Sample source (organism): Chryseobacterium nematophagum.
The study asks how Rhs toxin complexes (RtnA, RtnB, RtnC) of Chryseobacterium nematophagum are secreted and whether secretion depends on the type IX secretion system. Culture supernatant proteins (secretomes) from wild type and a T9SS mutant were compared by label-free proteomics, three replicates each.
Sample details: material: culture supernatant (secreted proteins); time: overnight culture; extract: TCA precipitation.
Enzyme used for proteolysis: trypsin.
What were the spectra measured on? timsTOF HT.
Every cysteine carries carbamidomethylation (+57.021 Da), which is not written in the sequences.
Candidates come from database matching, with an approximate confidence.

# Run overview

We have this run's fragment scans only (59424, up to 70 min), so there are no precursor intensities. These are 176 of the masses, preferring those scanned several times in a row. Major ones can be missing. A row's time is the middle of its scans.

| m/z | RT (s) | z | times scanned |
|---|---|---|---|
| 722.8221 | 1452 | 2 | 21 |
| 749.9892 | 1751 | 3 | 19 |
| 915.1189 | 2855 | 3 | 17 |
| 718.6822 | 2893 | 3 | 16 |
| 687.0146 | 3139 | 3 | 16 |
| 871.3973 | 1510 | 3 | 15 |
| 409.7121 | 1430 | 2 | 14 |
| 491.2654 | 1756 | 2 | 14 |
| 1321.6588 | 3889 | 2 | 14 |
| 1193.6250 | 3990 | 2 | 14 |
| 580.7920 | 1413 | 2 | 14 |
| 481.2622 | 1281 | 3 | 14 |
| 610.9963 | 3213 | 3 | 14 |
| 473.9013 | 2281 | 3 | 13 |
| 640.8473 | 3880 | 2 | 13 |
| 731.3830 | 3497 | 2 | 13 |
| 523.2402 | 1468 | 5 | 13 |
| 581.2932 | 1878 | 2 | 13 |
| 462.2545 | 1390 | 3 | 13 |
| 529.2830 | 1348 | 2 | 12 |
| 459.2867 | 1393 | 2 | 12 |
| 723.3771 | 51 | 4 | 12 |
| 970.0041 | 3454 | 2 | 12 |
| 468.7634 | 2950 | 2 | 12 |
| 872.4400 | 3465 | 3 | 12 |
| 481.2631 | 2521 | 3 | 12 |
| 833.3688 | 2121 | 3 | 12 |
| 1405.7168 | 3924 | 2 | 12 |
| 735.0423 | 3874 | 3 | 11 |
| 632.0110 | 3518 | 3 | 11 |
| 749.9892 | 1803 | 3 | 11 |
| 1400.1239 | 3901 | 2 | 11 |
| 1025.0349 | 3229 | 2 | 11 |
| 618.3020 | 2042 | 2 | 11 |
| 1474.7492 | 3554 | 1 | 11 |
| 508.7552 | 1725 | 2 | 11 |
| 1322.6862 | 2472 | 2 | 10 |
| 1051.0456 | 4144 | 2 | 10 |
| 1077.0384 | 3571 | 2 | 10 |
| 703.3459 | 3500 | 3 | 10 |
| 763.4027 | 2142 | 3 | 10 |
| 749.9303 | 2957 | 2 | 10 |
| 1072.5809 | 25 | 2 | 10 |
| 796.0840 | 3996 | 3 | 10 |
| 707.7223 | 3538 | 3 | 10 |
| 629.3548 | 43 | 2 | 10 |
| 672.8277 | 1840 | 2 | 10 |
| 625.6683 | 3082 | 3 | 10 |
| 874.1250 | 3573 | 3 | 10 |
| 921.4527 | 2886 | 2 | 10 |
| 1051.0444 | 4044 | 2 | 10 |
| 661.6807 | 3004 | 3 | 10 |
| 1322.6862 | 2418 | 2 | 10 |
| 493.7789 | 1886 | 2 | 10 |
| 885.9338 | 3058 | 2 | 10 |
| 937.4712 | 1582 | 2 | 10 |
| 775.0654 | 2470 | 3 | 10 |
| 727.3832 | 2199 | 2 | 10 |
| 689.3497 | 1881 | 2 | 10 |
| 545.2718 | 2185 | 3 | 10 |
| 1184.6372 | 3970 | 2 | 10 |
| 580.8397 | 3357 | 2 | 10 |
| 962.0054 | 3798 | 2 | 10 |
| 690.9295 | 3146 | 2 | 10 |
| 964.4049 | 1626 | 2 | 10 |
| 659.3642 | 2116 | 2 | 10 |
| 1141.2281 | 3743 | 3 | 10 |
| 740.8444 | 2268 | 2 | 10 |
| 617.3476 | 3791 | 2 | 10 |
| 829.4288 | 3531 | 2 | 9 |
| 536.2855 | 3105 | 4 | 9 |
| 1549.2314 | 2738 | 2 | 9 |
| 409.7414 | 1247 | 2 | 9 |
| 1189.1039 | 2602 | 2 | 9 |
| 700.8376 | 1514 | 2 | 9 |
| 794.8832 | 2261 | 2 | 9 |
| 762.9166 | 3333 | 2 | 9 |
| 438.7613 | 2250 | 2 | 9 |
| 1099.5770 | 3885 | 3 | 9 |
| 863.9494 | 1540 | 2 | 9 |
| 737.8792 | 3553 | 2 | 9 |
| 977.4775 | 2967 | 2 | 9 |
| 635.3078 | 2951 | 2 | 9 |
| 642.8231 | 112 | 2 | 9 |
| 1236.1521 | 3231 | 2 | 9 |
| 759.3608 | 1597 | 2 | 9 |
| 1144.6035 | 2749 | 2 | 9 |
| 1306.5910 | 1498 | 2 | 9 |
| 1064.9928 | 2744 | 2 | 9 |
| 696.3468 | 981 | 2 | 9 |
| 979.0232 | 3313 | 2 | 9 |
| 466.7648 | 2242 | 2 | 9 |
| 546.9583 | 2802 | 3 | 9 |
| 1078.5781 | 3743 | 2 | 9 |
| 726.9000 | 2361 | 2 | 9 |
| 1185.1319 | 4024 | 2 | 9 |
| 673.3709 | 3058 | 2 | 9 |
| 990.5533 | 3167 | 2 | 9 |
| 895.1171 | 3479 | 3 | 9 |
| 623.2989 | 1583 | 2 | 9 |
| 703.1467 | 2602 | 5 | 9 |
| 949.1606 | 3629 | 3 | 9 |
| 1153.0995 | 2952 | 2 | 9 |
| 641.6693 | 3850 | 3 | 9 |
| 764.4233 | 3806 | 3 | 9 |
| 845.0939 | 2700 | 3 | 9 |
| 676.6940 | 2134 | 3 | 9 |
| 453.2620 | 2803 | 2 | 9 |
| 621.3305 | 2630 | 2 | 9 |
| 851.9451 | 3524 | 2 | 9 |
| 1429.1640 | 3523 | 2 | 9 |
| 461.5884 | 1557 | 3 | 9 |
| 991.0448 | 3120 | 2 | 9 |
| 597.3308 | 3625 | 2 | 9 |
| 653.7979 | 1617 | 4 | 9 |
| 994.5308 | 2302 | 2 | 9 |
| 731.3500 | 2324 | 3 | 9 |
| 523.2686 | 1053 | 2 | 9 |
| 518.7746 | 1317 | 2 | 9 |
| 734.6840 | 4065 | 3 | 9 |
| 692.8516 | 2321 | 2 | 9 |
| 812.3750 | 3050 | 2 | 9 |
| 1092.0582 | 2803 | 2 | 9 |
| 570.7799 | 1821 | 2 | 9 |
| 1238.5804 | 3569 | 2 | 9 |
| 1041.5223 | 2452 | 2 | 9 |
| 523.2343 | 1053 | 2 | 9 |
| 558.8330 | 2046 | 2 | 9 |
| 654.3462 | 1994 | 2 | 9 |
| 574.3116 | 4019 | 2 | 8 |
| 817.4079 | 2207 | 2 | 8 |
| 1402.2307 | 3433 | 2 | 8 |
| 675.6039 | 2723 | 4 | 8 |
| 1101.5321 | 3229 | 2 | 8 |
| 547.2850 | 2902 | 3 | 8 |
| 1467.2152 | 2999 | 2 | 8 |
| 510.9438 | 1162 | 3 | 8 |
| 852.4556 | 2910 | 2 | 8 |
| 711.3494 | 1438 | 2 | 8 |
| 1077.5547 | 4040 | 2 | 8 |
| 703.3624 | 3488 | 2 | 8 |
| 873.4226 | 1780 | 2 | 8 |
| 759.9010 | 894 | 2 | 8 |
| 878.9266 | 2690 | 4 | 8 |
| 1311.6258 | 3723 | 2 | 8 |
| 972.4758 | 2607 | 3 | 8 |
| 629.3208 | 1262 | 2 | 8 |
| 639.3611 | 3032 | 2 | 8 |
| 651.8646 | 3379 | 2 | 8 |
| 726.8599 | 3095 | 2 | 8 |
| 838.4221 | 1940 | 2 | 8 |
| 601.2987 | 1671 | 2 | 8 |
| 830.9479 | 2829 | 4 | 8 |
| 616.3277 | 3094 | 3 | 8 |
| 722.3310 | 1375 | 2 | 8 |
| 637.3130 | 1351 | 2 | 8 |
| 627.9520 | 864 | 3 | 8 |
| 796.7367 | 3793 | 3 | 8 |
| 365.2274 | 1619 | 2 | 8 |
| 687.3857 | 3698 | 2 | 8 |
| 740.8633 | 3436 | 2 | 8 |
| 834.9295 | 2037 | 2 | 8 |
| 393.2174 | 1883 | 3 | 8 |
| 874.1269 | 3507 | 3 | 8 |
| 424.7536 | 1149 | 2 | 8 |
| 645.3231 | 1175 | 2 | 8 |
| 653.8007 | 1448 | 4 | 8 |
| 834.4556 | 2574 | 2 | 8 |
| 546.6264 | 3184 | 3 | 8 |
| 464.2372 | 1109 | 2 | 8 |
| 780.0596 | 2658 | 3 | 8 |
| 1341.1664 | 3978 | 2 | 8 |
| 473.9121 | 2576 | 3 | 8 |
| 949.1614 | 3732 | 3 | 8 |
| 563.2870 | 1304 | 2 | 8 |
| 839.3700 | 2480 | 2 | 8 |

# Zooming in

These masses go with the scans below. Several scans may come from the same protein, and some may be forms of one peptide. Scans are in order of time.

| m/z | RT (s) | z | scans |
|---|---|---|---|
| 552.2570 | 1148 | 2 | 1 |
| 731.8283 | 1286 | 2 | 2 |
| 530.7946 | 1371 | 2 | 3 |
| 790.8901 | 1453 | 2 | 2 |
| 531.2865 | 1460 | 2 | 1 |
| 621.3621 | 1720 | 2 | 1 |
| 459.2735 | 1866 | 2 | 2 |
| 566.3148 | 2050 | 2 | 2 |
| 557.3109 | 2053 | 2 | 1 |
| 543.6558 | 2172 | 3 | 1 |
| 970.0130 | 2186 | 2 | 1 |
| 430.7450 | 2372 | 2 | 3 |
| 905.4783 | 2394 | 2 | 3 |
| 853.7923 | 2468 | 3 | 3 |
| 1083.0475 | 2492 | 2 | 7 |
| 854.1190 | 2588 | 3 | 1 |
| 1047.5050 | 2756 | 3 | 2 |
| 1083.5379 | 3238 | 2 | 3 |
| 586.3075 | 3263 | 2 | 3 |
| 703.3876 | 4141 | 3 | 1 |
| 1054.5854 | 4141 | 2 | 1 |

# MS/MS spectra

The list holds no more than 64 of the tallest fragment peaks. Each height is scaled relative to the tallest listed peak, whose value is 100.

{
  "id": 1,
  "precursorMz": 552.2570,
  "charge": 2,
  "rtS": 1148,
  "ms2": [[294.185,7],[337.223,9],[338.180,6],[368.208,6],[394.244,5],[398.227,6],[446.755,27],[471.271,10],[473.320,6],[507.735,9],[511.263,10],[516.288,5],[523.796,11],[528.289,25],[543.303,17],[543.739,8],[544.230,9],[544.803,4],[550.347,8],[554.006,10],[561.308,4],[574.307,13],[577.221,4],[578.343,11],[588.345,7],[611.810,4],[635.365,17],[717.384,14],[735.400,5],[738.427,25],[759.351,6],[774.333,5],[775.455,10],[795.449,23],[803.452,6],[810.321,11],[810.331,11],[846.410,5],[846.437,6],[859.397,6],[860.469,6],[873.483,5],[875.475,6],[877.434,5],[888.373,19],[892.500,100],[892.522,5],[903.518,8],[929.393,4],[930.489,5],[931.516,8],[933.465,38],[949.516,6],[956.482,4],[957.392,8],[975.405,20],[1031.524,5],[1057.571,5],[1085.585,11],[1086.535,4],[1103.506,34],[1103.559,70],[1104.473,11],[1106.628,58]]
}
Ions assigned:
| m/z | ion |
|---|---|
| 294.185 | y2 +FK |
| 774.333 | y6 |
| 888.373 | y8 +GG |
| 975.405 | y9 +S |
| 810.331 | b8 |
| 957.392 | b9 +F |
| 543.739 | precursor-NH3^2 |
| 1103.506 | precursor |
Top candidate: KSGGDYSDFK
Conf.: moderate, 75%
Close rivals: something else (very weak, 25%)

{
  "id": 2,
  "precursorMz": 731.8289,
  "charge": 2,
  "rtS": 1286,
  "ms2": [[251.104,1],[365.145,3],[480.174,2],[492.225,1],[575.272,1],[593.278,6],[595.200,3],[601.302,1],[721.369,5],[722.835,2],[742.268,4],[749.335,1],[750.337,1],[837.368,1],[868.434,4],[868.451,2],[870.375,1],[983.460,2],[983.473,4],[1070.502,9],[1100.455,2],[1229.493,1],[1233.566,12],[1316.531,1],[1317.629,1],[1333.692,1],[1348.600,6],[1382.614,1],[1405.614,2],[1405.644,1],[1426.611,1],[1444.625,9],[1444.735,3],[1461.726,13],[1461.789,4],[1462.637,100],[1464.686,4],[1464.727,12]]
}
Ions assigned:
| m/z | ion |
|---|---|
| 593.278 | y5 |
| 721.369 | y6 +K |
| 868.434 | y7 +F |
| 983.473 | y8 +D |
| 1070.502 | y9 +S |
| 1233.566 | y10 +Y |
| 1348.600 | y11 +D |
| 1405.614 | y12 +G |
| 480.174 | b5 |
| 595.200 | b6 +D |
| 742.268 | b7 +F |
| 1100.455 | b10 +KTE |
| 1229.493 | b11 +E |
| 1316.531 | b12 +S |
| 575.272 | y5-H2O |
| 1462.637 | precursor |
Top candidate: GGDYSDFKTEESK
Conf.: very strong, 99%

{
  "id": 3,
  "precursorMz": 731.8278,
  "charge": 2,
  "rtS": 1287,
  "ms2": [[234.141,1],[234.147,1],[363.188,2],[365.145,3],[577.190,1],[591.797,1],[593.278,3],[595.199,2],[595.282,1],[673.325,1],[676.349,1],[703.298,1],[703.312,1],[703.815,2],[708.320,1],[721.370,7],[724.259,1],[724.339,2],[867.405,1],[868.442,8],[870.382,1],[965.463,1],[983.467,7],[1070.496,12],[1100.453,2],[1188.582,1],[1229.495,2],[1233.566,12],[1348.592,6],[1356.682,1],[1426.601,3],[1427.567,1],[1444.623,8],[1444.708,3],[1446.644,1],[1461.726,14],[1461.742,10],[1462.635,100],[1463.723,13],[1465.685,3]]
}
Same precursor as scan 2 and at about the same time. The peaks in common include scan 2's b11, y5, y6, y7, y8, y9, y10 and y11.
Ions assigned:
| m/z | ion |
|---|---|
| 234.147 | y2 +SK |
| 363.188 | y3 +E |
| 593.278 | y5 +TE |
| 721.370 | y6 +K |
| 868.442 | y7 +F |
| 983.467 | y8 +D |
| 1070.496 | y9 +S |
| 1233.566 | y10 +Y |
| 1348.592 | y11 +D |
| 703.312 | y12^2 +G |
| 595.199 | b6 |
| 1100.453 | b10 |
| 1229.495 | b11 +E |
| 965.463 | y8-H2O |
| 577.190 | b6-H2O |
| 724.259 | b7-H2O |
| 1462.635 | precursor |
| 703.815 | y12^2 isotope |
Top candidate: GGDYSDFKTEESK
Conf.: very strong, 99%

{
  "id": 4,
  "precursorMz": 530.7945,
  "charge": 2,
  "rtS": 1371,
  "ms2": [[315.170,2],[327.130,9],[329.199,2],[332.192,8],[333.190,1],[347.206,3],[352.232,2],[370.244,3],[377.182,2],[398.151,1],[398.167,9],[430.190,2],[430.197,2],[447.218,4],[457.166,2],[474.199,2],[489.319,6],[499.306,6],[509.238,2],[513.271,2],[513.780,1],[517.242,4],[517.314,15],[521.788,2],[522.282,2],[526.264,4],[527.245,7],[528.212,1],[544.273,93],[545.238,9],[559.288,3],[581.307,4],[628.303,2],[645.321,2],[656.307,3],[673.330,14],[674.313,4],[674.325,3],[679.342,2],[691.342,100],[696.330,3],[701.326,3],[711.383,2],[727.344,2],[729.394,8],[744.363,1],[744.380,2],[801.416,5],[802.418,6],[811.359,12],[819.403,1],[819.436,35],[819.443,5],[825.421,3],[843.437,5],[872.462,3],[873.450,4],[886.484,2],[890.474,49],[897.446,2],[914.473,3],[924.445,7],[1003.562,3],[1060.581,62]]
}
Ions assigned:
| m/z | ion |
|---|---|
| 332.192 | y3 +NAK |
| 447.218 | y4 +D |
| 544.273 | y5 +P |
| 691.342 | y6 +F |
| 819.436 | y7 +K |
| 890.474 | y8 +A |
| 1003.562 | y9 +L |
| 370.244 | b4 |
| 517.314 | b5 +F |
| 729.394 | b7 +PD |
| 843.437 | b8 +N |
| 914.473 | b9 +A |
| 315.170 | y3-NH3 |
| 430.197 | y4-NH3 |
| 526.264 | y5-H2O |
| 527.245 | y5-NH3 |
| 673.330 | y6-H2O |
| 674.313 | y6-NH3 |
| 872.462 | y8-H2O |
| 873.450 | y8-NH3 |
| 352.232 | b4-H2O |
| 499.306 | b5-H2O |
| 711.383 | b7-H2O |
| 825.421 | b8-H2O |
| 897.446 | b9-NH3 |
| 489.319 | a5 |
| 886.484 | a9 |
| 521.788 | precursor-H2O^2 |
| 522.282 | precursor-NH3^2 |
| 1060.581 | precursor |
| 327.130 | int(PDN) |
| 347.206 | int(AKF) |
| 398.167 | int(PDNA) |
| 474.199 | int(FPDN) |
Top candidate: GLAKFPDNAK
Conf.: very strong, 99%

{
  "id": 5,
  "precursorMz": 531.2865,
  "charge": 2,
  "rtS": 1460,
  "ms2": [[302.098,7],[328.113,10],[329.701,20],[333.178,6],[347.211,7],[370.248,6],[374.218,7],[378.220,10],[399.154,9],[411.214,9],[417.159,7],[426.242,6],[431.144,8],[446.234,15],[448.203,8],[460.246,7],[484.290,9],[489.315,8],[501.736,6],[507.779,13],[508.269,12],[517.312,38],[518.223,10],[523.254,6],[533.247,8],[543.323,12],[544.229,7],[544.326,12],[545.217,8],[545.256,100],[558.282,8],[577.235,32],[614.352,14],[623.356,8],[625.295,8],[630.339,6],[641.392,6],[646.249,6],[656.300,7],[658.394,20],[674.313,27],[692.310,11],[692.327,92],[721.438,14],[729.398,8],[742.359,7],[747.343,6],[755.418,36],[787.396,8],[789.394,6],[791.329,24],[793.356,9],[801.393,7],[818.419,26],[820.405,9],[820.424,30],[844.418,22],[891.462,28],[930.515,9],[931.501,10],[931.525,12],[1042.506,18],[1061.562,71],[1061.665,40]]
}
Against scan 4, this peptide measures about 0.98 Da heavier. Recurring here: that scan's b4, b5 and b7. Shifted by that mass: that scan's b8 to 844.418, y3 to 333.178, y4 to 448.203, y5 to 545.256, y6 to 692.327.
Ions assigned:
| m/z | ion |
|---|---|
| 333.178 | y3 +N[Deamidated]AK |
| 448.203 | y4 +D |
| 545.256 | y5 +P |
| 692.327 | y6 +F |
| 820.424 | y7 +K |
| 891.462 | y8 +A |
| 446.234 | y8^2 |
| 370.248 | b4 |
| 517.312 | b5 +F |
| 729.398 | b7 +PD |
| 844.418 | b8 +N[Deamidated] |
| 674.313 | y6-H2O |
| 1061.562 | precursor |
| 302.098 | int(DN[Deamidated]A) |
| 328.113 | int(PDN[Deamidated]) |
| 347.211 | int(AKF) |
| 399.154 | int(PDN[Deamidated]A) |
Top candidate: GLAKFPDN[Deamidated]AK
Conf.: very strong, 98%

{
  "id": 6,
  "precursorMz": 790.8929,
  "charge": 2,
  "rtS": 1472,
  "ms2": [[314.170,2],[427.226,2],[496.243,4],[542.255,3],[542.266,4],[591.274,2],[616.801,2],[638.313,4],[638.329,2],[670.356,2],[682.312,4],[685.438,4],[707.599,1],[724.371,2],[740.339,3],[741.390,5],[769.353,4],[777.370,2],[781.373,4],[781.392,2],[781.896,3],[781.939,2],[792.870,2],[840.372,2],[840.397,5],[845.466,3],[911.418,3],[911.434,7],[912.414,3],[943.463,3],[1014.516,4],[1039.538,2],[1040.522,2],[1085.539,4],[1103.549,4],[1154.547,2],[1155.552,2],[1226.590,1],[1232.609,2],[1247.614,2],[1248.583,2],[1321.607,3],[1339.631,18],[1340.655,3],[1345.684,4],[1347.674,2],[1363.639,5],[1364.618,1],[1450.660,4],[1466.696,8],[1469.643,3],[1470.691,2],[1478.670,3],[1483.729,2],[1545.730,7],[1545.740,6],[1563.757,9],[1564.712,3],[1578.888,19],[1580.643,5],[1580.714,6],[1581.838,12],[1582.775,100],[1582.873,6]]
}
Ions assigned:
| m/z | ion |
|---|---|
| 496.243 | y4 |
| 638.313 | y6 +AA |
| 769.353 | y7 +M |
| 840.397 | y8 +A |
| 911.434 | y9 +A |
| 1039.538 | y10 +K |
| 1154.547 | y11 +N[Deamidated] |
| 1339.631 | y13 +NA |
| 427.226 | b4 |
| 542.255 | b5 +N[Deamidated] |
| 670.356 | b6 +K |
| 741.390 | b7 +A |
| 943.463 | b9 +AM |
| 1014.516 | b10 +A |
| 1085.539 | b11 +A |
| 1248.583 | b12 +Y |
| 1363.639 | b13 +D |
| 682.312 | b13^2 |
| 1321.607 | y13-H2O |
| 1450.660 | y14-NH3 |
| 724.371 | b7-NH3 |
| 781.896 | precursor-H2O^2 |
| 1155.552 | y11 isotope |
Top candidate: LQNAN[Deamidated]KAAMAAYDAK
Conf.: very strong, 98%

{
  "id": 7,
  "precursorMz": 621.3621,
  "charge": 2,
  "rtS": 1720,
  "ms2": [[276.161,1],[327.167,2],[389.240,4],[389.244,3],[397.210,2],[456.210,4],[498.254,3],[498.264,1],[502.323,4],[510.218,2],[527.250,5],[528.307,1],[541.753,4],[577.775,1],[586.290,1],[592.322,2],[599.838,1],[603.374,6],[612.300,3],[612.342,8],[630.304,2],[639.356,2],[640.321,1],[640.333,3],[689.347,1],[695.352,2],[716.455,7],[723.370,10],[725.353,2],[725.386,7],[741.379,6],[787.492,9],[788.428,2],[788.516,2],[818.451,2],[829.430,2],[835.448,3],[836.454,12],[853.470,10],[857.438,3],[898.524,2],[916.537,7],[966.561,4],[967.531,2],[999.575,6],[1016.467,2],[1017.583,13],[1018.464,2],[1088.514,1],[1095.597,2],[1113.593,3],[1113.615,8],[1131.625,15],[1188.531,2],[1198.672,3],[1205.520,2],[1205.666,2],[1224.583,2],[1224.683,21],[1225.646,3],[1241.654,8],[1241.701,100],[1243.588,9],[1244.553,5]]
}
Ions assigned: none
Top candidate: no reliable match

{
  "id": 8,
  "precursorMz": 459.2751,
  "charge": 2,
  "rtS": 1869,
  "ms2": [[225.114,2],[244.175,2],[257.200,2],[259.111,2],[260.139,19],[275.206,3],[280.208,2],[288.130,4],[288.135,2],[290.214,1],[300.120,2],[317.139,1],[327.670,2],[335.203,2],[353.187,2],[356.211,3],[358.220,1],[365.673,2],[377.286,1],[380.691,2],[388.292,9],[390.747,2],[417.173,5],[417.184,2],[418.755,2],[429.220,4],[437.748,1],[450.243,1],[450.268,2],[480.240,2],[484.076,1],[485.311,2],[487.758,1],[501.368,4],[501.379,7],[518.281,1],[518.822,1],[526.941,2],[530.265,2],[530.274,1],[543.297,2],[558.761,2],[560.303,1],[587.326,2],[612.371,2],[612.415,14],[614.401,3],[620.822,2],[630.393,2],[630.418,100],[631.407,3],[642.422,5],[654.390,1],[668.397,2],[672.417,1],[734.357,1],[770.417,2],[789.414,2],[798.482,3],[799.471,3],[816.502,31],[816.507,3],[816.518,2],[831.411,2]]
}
Ions assigned:
| m/z | ion |
|---|---|
| 275.206 | y2 +KK |
| 388.292 | y3 +L |
| 501.379 | y4 +L |
| 630.418 | y5 +E |
| 816.502 | y6 +W |
| 288.135 | b2 +TW |
| 417.173 | b3 +E |
| 530.265 | b4 +L |
| 257.200 | y2-H2O |
| 612.415 | y5-H2O |
| 798.482 | y6-H2O |
| 799.471 | y6-NH3 |
| 260.139 | a2 |
| 450.268 | precursor-H2O^2 |
Top candidate: TWELLKK
Conf.: very strong, 98%

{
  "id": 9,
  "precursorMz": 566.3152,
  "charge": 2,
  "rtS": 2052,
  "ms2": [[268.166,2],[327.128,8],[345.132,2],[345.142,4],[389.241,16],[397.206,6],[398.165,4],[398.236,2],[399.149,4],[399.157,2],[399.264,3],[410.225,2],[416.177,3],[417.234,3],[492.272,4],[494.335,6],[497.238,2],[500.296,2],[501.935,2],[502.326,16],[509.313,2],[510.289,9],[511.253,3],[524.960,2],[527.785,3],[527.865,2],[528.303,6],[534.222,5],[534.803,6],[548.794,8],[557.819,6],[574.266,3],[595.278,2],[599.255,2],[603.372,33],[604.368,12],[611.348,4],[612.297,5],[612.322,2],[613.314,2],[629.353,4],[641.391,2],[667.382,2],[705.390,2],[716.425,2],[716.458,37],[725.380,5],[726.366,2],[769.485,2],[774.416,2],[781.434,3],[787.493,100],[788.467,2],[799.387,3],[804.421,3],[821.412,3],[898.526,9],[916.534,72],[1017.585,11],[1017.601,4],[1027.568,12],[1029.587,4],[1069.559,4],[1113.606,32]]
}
Ions assigned:
| m/z | ion |
|---|---|
| 389.241 | y3 +IEK |
| 502.326 | y4 +I |
| 603.372 | y5 +T |
| 716.458 | y6 +L |
| 787.493 | y7 +A |
| 916.534 | y8 +E |
| 1017.585 | y9 +T |
| 345.142 | b3 +NTE |
| 416.177 | b4 +A |
| 769.485 | y7-H2O |
| 898.526 | y8-H2O |
| 500.296 | y9-H2O^2 |
| 327.128 | b3-H2O |
| 398.165 | b4-H2O |
| 399.149 | b4-NH3 |
| 511.253 | b5-H2O |
| 612.297 | b6-H2O |
| 725.380 | b7-H2O |
| 726.366 | b7-NH3 |
| 399.264 | int(ALTI) |
Top candidate: NTEALTIIEK
Conf.: very strong, 99%

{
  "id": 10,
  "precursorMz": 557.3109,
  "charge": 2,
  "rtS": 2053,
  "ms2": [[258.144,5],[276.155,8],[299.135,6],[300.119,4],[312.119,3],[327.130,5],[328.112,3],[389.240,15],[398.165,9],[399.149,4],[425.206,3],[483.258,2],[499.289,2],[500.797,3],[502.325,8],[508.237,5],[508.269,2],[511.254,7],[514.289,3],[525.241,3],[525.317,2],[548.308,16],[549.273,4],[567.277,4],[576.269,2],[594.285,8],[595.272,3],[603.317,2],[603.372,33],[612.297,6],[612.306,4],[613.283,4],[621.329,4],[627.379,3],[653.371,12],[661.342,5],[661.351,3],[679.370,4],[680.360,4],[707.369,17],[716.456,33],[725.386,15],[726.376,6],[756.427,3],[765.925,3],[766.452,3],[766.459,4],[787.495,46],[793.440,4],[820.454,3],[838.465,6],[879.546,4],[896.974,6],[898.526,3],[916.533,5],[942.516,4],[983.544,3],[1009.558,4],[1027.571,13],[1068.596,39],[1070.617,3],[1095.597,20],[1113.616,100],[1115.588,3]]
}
Against scan 9, this peptide measures about 18.01 Da lighter. The peaks in common include scan 9's y3, y4, y5, y6, y7 and y8. Moved by the same mass: scan 9's b3 to 327.130, b4 to 398.165.
Ions assigned:
| m/z | ion |
|---|---|
| 276.155 | y2 +EK |
| 389.240 | y3 +I |
| 502.325 | y4 +I |
| 603.372 | y5 +T |
| 716.456 | y6 +L |
| 787.495 | y7 +A |
| 916.533 | y8 +E |
| 327.130 | b3 +NT[Dehydrated]E |
| 398.165 | b4 +A |
| 511.254 | b5 +L |
| 612.297 | b6 +T |
| 725.386 | b7 +I |
| 838.465 | b8 +I |
| 258.144 | y2-H2O |
| 898.526 | y8-H2O |
| 594.285 | b6-H2O |
| 595.272 | b6-NH3 |
| 707.369 | b7-H2O |
| 820.454 | b8-H2O |
| 299.135 | a3 |
| 483.258 | a5 |
| 548.308 | precursor-H2O^2 |
| 1113.616 | precursor |
Top candidate: NT[Dehydrated]EALTIIEK
Conf.: strong, 85%
Close rivals: something else (very weak, 15%)

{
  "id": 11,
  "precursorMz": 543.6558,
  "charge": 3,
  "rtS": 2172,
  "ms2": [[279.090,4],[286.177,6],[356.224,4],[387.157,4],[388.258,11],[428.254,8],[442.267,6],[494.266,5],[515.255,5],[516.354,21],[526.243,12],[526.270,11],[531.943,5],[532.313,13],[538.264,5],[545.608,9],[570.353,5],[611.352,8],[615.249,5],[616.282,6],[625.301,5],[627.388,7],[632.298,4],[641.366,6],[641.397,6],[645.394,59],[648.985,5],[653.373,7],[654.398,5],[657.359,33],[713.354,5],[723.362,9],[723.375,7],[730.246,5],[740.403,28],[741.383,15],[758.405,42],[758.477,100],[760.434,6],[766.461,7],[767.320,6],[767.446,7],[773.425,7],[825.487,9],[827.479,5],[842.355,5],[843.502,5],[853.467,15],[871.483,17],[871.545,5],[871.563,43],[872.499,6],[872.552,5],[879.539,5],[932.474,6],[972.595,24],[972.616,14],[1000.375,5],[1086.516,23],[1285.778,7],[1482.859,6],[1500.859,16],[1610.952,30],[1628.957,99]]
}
Ions assigned:
| m/z | ion |
|---|---|
| 388.258 | y4 |
| 516.354 | y5 +K |
| 645.394 | y6 +E |
| 758.477 | y7 +I |
| 871.563 | y8 +I |
| 972.616 | y9 +T |
| 1285.778 | y12 +EAL |
| 1500.859 | y14 +NT |
| 657.359 | b6 |
| 758.405 | b7 +T |
| 871.483 | b8 +I |
| 1482.859 | b14 |
| 627.388 | y6-H2O |
| 570.353 | y11-NH3^2 |
| 526.270 | b5-H2O |
| 740.403 | b7-H2O |
| 741.383 | b7-NH3 |
| 641.366 | b12-NH3^2 |
| 1628.957 | precursor |
| 286.177 | int(ALT) |
| 428.254 | int(IEKG) |
Top candidate: KNTEALTIIEKGLAK
Conf.: very strong, 99%

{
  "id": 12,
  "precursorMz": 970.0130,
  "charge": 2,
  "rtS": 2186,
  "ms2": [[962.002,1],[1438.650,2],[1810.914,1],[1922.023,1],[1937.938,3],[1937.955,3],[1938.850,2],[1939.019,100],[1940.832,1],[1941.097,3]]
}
Ions assigned:
| m/z | ion |
|---|---|
| 1438.650 | b13 |
| 1939.019 | precursor |
Top candidate: TGQ[Deamidated]VASYDKATWELLKK
Conf.: very weak, 30%
Close rivals: something else (moderate, 70%)

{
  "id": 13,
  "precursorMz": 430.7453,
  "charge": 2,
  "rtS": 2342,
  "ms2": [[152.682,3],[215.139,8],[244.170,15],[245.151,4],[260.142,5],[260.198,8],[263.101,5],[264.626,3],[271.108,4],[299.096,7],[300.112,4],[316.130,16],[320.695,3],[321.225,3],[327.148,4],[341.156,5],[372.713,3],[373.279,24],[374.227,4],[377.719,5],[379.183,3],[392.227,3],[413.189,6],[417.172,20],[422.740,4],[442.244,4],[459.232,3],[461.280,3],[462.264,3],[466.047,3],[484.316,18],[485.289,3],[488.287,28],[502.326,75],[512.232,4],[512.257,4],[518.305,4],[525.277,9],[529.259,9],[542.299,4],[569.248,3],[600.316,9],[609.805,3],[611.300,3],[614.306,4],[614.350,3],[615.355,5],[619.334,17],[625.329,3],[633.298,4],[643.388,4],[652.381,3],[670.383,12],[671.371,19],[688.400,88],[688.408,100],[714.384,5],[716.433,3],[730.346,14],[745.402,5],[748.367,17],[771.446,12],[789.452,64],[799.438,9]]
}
Ions assigned:
| m/z | ion |
|---|---|
| 260.198 | y2 +LK |
| 373.279 | y3 +L |
| 502.326 | y4 +E |
| 688.400 | y5 +W |
| 789.452 | y6 +T |
| 714.384 | b6 |
| 484.316 | y4-H2O |
| 671.371 | y5-NH3 |
| 771.446 | y6-H2O |
| 316.130 | int(WE) |
| 542.299 | int(WELL) |
Top candidate: ATWELLK
Conf.: very strong, 99%

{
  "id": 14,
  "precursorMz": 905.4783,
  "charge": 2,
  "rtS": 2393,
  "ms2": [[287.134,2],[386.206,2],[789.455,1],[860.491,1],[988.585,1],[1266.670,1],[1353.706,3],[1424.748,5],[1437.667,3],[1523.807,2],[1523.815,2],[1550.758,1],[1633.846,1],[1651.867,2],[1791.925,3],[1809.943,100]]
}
Ions assigned:
| m/z | ion |
|---|---|
| 789.455 | y6 |
| 860.491 | y7 +A |
| 988.585 | y8 +K |
| 1266.670 | y10 +YD |
| 1353.706 | y11 +S |
| 1424.748 | y12 +A |
| 1523.807 | y13 +V |
| 1651.867 | y14 +Q |
| 287.134 | b3 +TGQ |
| 386.206 | b4 +V |
| 1437.667 | b13 |
| 1550.758 | b14 +L |
| 1633.846 | y14-H2O |
| 1809.943 | precursor |
Top candidate: TGQVASYDKATWELLK
Conf.: very strong, 99%

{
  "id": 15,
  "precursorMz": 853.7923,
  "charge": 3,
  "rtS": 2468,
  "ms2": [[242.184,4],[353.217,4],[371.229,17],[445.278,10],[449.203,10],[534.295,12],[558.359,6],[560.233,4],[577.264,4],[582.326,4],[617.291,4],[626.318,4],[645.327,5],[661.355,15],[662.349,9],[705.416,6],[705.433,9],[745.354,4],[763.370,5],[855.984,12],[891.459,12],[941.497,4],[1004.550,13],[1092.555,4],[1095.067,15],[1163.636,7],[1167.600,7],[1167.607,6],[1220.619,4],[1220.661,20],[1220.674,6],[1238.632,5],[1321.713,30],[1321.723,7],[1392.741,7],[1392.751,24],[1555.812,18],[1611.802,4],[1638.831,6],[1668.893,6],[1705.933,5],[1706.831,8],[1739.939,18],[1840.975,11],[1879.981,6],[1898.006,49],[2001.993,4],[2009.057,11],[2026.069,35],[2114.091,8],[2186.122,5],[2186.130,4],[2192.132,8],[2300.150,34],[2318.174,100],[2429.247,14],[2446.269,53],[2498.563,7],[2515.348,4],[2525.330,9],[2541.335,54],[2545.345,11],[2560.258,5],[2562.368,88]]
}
Ions assigned:
| m/z | ion |
|---|---|
| 445.278 | y4 |
| 558.359 | y5 +L |
| 705.433 | y6 +F |
| 353.217 | y6^2 |
| 1163.636 | y10 |
| 582.326 | y10^2 |
| 1220.661 | y11 +G |
| 1321.713 | y12 +T |
| 661.355 | y12^2 |
| 1392.751 | y13 +A |
| 1555.812 | y14 +Y |
| 1668.893 | y15 +L |
| 1739.939 | y16 +A |
| 1840.975 | y17 +T |
| 1898.006 | y18 +G |
| 2026.069 | y19 +Q |
| 1095.067 | y20^2 +Y |
| 2318.174 | y21 +E |
| 2446.269 | y22 +K |
| 242.184 | b2 +LK |
| 371.229 | b3 +E |
| 534.295 | b4 +Y |
| 662.349 | b5 +Q |
| 891.459 | b8 +GTA |
| 1004.550 | b9 +L |
| 1167.607 | b10 +Y |
| 1238.632 | b11 +A |
| 1611.802 | b15 |
| 2001.993 | b18 +DKF |
| 2186.122 | b20 +LA |
| 2300.150 | b21 +N |
| 1879.981 | y18-H2O |
| 2009.057 | y19-NH3 |
| 2429.247 | y22-NH3 |
| 645.327 | b5-NH3 |
| 1220.619 | b11-H2O |
Top candidate: LKEYQGTALYATGNTDKFLANLK
Conf.: very strong, 99%

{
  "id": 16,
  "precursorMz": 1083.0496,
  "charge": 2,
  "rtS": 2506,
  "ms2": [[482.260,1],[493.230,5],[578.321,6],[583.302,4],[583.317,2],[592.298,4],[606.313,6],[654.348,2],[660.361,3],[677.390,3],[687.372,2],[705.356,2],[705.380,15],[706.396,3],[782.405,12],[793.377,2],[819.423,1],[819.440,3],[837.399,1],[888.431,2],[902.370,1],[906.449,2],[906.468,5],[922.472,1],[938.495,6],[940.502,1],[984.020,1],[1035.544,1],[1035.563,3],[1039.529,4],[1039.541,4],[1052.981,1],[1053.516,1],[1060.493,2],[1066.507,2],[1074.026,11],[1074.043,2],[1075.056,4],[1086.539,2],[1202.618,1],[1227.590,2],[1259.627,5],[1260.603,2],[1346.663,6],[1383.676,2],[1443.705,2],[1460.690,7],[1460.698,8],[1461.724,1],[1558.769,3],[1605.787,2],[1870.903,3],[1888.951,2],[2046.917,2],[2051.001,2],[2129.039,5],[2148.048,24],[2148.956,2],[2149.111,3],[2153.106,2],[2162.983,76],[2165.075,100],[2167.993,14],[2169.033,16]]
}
Ions assigned:
| m/z | ion |
|---|---|
| 482.260 | y4 |
| 583.302 | y5 +T |
| 654.348 | y6 +A |
| 782.405 | y7 +Q |
| 938.495 | y9 +GV |
| 1039.541 | y10 +T |
| 1202.618 | y11 +Y |
| 1259.627 | y12 +G |
| 1346.663 | y13 +S |
| 1460.698 | y14 +N |
| 1888.951 | y18 |
| 493.230 | b4 |
| 606.313 | b5 +L |
| 705.380 | b6 +V |
| 819.423 | b7 +N |
| 906.449 | b8 +S |
| 1227.590 | b11 +GYT |
| 1383.676 | b13 +GV |
| 1870.903 | y18-H2O |
| 687.372 | b6-H2O |
| 578.321 | a5 |
| 677.390 | a6 |
| 1074.043 | precursor-H2O^2 |
| 2165.075 | precursor |
Top candidate: IYTDLVNSGYTGVQATYTAK
Conf.: very strong, 99%

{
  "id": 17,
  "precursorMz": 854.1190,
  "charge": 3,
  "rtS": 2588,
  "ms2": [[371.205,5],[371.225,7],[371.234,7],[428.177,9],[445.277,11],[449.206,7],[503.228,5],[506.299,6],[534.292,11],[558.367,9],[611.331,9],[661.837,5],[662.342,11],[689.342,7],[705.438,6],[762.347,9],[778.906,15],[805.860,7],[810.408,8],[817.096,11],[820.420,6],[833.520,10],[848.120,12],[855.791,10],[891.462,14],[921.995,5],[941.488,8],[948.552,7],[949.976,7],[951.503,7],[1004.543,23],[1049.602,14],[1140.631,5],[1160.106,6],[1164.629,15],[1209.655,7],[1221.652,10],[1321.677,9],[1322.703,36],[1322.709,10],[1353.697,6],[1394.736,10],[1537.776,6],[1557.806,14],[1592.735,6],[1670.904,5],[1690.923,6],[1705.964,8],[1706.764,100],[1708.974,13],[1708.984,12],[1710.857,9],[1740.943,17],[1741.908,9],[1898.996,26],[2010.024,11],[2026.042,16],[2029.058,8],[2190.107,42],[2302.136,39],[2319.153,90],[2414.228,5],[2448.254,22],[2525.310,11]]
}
Ions assigned:
| m/z | ion |
|---|---|
| 445.277 | y4 |
| 558.367 | y5 +L |
| 705.438 | y6 +F |
| 833.520 | y7 +K |
| 948.552 | y8 +D |
| 1049.602 | y9 +T |
| 1164.629 | y10 +D |
| 1221.652 | y11 +G |
| 611.331 | y11^2 |
| 1322.703 | y12 +T |
| 778.906 | y14^2 +YA |
| 1740.943 | y16 +AL |
| 1898.996 | y18 +GT |
| 2190.107 | y20 +YQ |
| 2319.153 | y21 +E |
| 371.225 | b3 +LKE |
| 534.292 | b4 +Y |
| 662.342 | b5 +Q |
| 820.420 | b7 +GT |
| 891.462 | b8 +A |
| 1004.543 | b9 +L |
| 2414.228 | b22 |
| 941.488 | y18-NH3^2 |
| 2010.024 | y19-NH3 |
| 2302.136 | y21-NH3 |
| 1321.677 | b12-H2O |
| 661.837 | b12-NH3^2 |
| 506.299 | a4 |
| 848.120 | precursor-H2O^3 |
Top candidate: LKEYQGTALYATGDTDKFLANLK
Conf.: very strong, 99%

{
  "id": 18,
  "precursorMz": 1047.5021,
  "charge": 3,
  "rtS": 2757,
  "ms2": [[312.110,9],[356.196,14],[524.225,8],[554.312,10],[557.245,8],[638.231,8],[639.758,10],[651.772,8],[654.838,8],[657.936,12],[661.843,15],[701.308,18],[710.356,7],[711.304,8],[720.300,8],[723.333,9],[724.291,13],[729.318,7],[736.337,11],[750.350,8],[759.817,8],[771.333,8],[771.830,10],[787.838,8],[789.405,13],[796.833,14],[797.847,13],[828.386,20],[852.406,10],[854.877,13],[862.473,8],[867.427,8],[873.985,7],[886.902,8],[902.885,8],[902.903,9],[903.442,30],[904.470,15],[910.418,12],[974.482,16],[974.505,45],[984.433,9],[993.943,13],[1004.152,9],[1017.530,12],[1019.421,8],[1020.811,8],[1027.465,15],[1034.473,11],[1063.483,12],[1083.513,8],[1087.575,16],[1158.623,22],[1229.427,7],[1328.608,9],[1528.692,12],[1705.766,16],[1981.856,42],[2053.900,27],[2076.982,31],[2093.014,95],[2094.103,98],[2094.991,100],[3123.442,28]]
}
Ions assigned:
| m/z | ion |
|---|---|
| 789.405 | y7 |
| 903.442 | y8 +N |
| 974.482 | y9 +A |
| 1087.575 | y10 +L |
| 1158.623 | y11 +A |
| 729.318 | b7 |
| 828.386 | b8 +V |
| 796.833 | b14^2 |
| 1705.766 | b15 +L |
| 910.418 | b16^2 +N |
| 2053.900 | b18 +YA |
| 1027.465 | b18^2 |
| 711.304 | b7-H2O |
| 724.291 | b12-NH3^2 |
| 759.817 | b13-NH3^2 |
| 787.838 | b14-H2O^2 |
| 356.196 | int(AGLN) |
Top candidate: GNGQEDKVYM[Oxidation]YYAGLNYALANNSEQAIK
Conf.: strong, 90%

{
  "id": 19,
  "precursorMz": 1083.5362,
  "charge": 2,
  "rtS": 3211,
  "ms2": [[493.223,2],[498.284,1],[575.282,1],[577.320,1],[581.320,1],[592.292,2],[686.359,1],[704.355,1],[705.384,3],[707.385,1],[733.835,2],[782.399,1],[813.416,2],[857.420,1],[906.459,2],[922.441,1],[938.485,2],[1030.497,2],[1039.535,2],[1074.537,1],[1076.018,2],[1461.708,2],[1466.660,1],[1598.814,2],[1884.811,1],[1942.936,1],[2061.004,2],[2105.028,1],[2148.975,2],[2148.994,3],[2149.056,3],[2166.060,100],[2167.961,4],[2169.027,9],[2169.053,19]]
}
Ions assigned:
| m/z | ion |
|---|---|
| 782.399 | y7 |
| 938.485 | y9 +GV |
| 1039.535 | y10 +T |
| 493.223 | b4 |
| 705.384 | b6 +LV |
| 906.459 | b8 +NS |
| 1074.537 | precursor-NH3^2 |
Top candidate: IYTDLVNSGYTGVQATYTAK as its M+1 isotope
Conf.: weak, 40%
Close rivals: IYTDLVN[Deamidated]SGYTGVQATYTAK (very weak, 35%); something else (very weak, 25%)

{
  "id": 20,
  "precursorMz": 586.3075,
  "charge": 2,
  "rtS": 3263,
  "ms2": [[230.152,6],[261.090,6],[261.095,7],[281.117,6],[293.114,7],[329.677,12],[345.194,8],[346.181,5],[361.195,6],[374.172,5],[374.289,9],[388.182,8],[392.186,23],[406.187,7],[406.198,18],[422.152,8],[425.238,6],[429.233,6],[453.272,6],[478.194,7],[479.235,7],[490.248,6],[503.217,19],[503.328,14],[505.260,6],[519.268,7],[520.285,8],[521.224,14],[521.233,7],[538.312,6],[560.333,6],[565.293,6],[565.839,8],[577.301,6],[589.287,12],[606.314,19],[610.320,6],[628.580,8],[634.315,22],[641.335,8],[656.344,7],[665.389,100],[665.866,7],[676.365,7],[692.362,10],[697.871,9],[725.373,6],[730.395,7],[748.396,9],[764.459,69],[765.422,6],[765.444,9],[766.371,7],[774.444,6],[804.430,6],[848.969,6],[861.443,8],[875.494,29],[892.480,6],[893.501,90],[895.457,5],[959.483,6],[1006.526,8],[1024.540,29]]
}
Ions assigned:
| m/z | ion |
|---|---|
| 665.389 | y5 |
| 764.459 | y6 +V |
| 893.501 | y7 +E |
| 1024.540 | y8 +M |
| 875.494 | y7-H2O |
| 1006.526 | y8-H2O |
| 577.301 | precursor-H2O^2 |
| 261.090 | int(ME) |
| 293.114 | int(YE) |
| 406.198 | int(YEL) |
| 521.224 | int(EVYE) |
Top candidate: FMEVYELLK
Conf.: very strong, 99%

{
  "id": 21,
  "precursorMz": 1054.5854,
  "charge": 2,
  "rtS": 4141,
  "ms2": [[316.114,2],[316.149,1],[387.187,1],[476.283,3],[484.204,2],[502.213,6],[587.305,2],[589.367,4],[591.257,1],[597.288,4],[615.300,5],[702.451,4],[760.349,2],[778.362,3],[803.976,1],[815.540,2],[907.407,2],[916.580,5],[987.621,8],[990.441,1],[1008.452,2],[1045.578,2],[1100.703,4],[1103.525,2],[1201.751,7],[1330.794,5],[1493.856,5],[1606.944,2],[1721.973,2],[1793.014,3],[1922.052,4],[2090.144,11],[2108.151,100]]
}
Ions assigned:
| m/z | ion |
|---|---|
| 476.283 | y4 |
| 589.367 | y5 +L |
| 702.451 | y6 +L |
| 815.540 | y7 +L |
| 916.580 | y8 +T |
| 987.621 | y9 +A |
| 1100.703 | y10 +L |
| 1201.751 | y11 +T |
| 1330.794 | y12 +E |
| 1493.856 | y13 +Y |
| 1606.944 | y14 +L |
| 803.976 | y14^2 |
| 1721.973 | y15 +D |
| 1793.014 | y16 +A |
| 1922.052 | y17 +E |
| 316.149 | b3 +SVE |
| 387.187 | b4 +A |
| 502.213 | b5 +D |
| 615.300 | b6 +L |
| 778.362 | b7 +Y |
| 907.407 | b8 +E |
| 1008.452 | b9 +T |
| 484.204 | b5-H2O |
| 597.288 | b6-H2O |
| 760.349 | b7-H2O |
| 990.441 | b9-H2O |
| 1103.525 | b10-H2O |
| 587.305 | a6 |
| 1045.578 | precursor-H2O^2 |
| 2108.151 | precursor |
| 316.114 | int(EAD) |
Top candidate: SVEADLYETLATLLLNSKK
Conf.: very strong, 99%

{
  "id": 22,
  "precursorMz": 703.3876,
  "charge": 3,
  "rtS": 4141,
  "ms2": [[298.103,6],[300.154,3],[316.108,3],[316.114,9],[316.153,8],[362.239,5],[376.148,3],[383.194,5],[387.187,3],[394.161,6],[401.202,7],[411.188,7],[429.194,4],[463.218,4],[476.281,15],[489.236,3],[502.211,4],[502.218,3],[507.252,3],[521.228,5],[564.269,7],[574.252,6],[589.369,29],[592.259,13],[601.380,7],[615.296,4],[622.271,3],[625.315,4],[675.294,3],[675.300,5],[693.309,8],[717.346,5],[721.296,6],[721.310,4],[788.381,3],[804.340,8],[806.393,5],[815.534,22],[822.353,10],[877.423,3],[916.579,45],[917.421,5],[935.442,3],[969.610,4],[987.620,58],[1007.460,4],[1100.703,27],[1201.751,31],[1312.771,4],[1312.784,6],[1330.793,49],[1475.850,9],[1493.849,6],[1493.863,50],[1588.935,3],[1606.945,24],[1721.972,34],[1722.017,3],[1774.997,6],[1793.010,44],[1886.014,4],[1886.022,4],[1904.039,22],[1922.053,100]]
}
Same neutral mass as scan 21, at another charge and at about the same time. Shared peaks include scan 21's y10, y11, y12, y13, y14, y15, y16 and y17.
Ions assigned:
| m/z | ion |
|---|---|
| 362.239 | y3 +SKK |
| 476.281 | y4 +N |
| 589.369 | y5 +L |
| 815.534 | y7 +LL |
| 916.579 | y8 +T |
| 987.620 | y9 +A |
| 1100.703 | y10 +L |
| 1201.751 | y11 +T |
| 601.380 | y11^2 |
| 1330.793 | y12 +E |
| 1493.863 | y13 +Y |
| 1606.945 | y14 +L |
| 1721.972 | y15 +D |
| 1793.010 | y16 +A |
| 1922.053 | y17 +E |
| 316.153 | b3 +SVE |
| 387.187 | b4 +A |
| 502.211 | b5 +D |
| 615.296 | b6 +L |
| 969.610 | y9-H2O |
| 1312.784 | y12-H2O |
| 1475.850 | y13-H2O |
| 1588.935 | y14-H2O |
| 1774.997 | y16-H2O |
| 1904.039 | y17-H2O |
| 298.103 | int(EAD-H2O) |
| 300.154 | int(VEA) |
| 316.114 | int(EAD) |
| 376.148 | int(YET-H2O) |
| 394.161 | int(YET) |
| 429.194 | int(EADL) |
| 463.218 | int(ADLY) |
| 521.228 | int(DLYE) |
Top candidate: SVEADLYETLATLLLNSKK
Conf.: very strong, 99%

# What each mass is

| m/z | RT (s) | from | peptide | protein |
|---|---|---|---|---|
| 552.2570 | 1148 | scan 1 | KSGGDYSDFK (uncertain) | Uncharacterized protein (A0A3M7L8K2), if the peptide is right |
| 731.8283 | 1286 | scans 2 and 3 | GGDYSDFKTEESK | Uncharacterized protein (A0A3M7L8K2) |
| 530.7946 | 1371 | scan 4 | GLAKFPDNAK | Uncharacterized protein (A0A3M7L8K2) |
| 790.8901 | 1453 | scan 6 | LQNAN[Deamidated]KAAMAAYDAK | Uncharacterized protein (A0A3M7L8K2) |
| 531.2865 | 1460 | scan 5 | GLAKFPDN[Deamidated]AK | Uncharacterized protein (A0A3M7L8K2) |
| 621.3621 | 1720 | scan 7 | unlabelled | - |
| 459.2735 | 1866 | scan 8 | TWELLKK | Uncharacterized protein (A0A3M7L8K2) |
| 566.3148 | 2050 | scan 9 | NTEALTIIEK | Uncharacterized protein (A0A3M7L8K2) |
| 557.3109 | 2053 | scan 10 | NT[Dehydrated]EALTIIEK | Uncharacterized protein (A0A3M7L8K2) |
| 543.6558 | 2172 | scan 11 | KNTEALTIIEKGLAK | Uncharacterized protein (A0A3M7L8K2) |
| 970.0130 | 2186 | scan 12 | TGQ[Deamidated]VASYDKATWELLKK (only a guess) | Uncharacterized protein (A0A3M7L8K2), if the peptide is right |
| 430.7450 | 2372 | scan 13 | ATWELLK | Uncharacterized protein (A0A3M7L8K2) |
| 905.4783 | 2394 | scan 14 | TGQVASYDKATWELLK | Uncharacterized protein (A0A3M7L8K2) |
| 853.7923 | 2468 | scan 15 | LKEYQGTALYATGNTDKFLANLK | Uncharacterized protein (A0A3M7L8K2) |
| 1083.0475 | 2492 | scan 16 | IYTDLVNSGYTGVQATYTAK | Uncharacterized protein (A0A3M7L8K2) |
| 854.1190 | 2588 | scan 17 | LKEYQGTALYATGDTDKFLANLK | Uncharacterized protein (A0A3M7L8K2) (or a close relative) |
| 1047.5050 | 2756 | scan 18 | GNGQEDKVYM[Oxidation]YYAGLNYALANNSEQAIK | Uncharacterized protein (A0A3M7L8K2) |
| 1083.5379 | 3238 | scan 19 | IYTDLVNSGYTGVQATYTAK as its M+1 isotope (only a guess) | Uncharacterized protein (A0A3M7L8K2), if the peptide is right |
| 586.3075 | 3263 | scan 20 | FMEVYELLK | Uncharacterized protein (A0A3M7L8K2) |
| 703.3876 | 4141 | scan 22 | SVEADLYETLATLLLNSKK | Uncharacterized protein (A0A3M7L8K2) |
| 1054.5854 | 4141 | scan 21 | SVEADLYETLATLLLNSKK | Uncharacterized protein (A0A3M7L8K2) |

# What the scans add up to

- Scans 2, 3, 4, 5, 6, 8, 9, 10, 11, 13, 14, 15, 16, 17, 18, 20, 21 and 22: 14 peptides of Uncharacterized protein (D1632_11715, A0A3M7L8K2). These scans cover residues 27-41, 50-106, 110-126 and 128-202 of its 343 residues. 1 of the peptides could also come from a close relative. Scans 1, 12 and 19 may belong here too.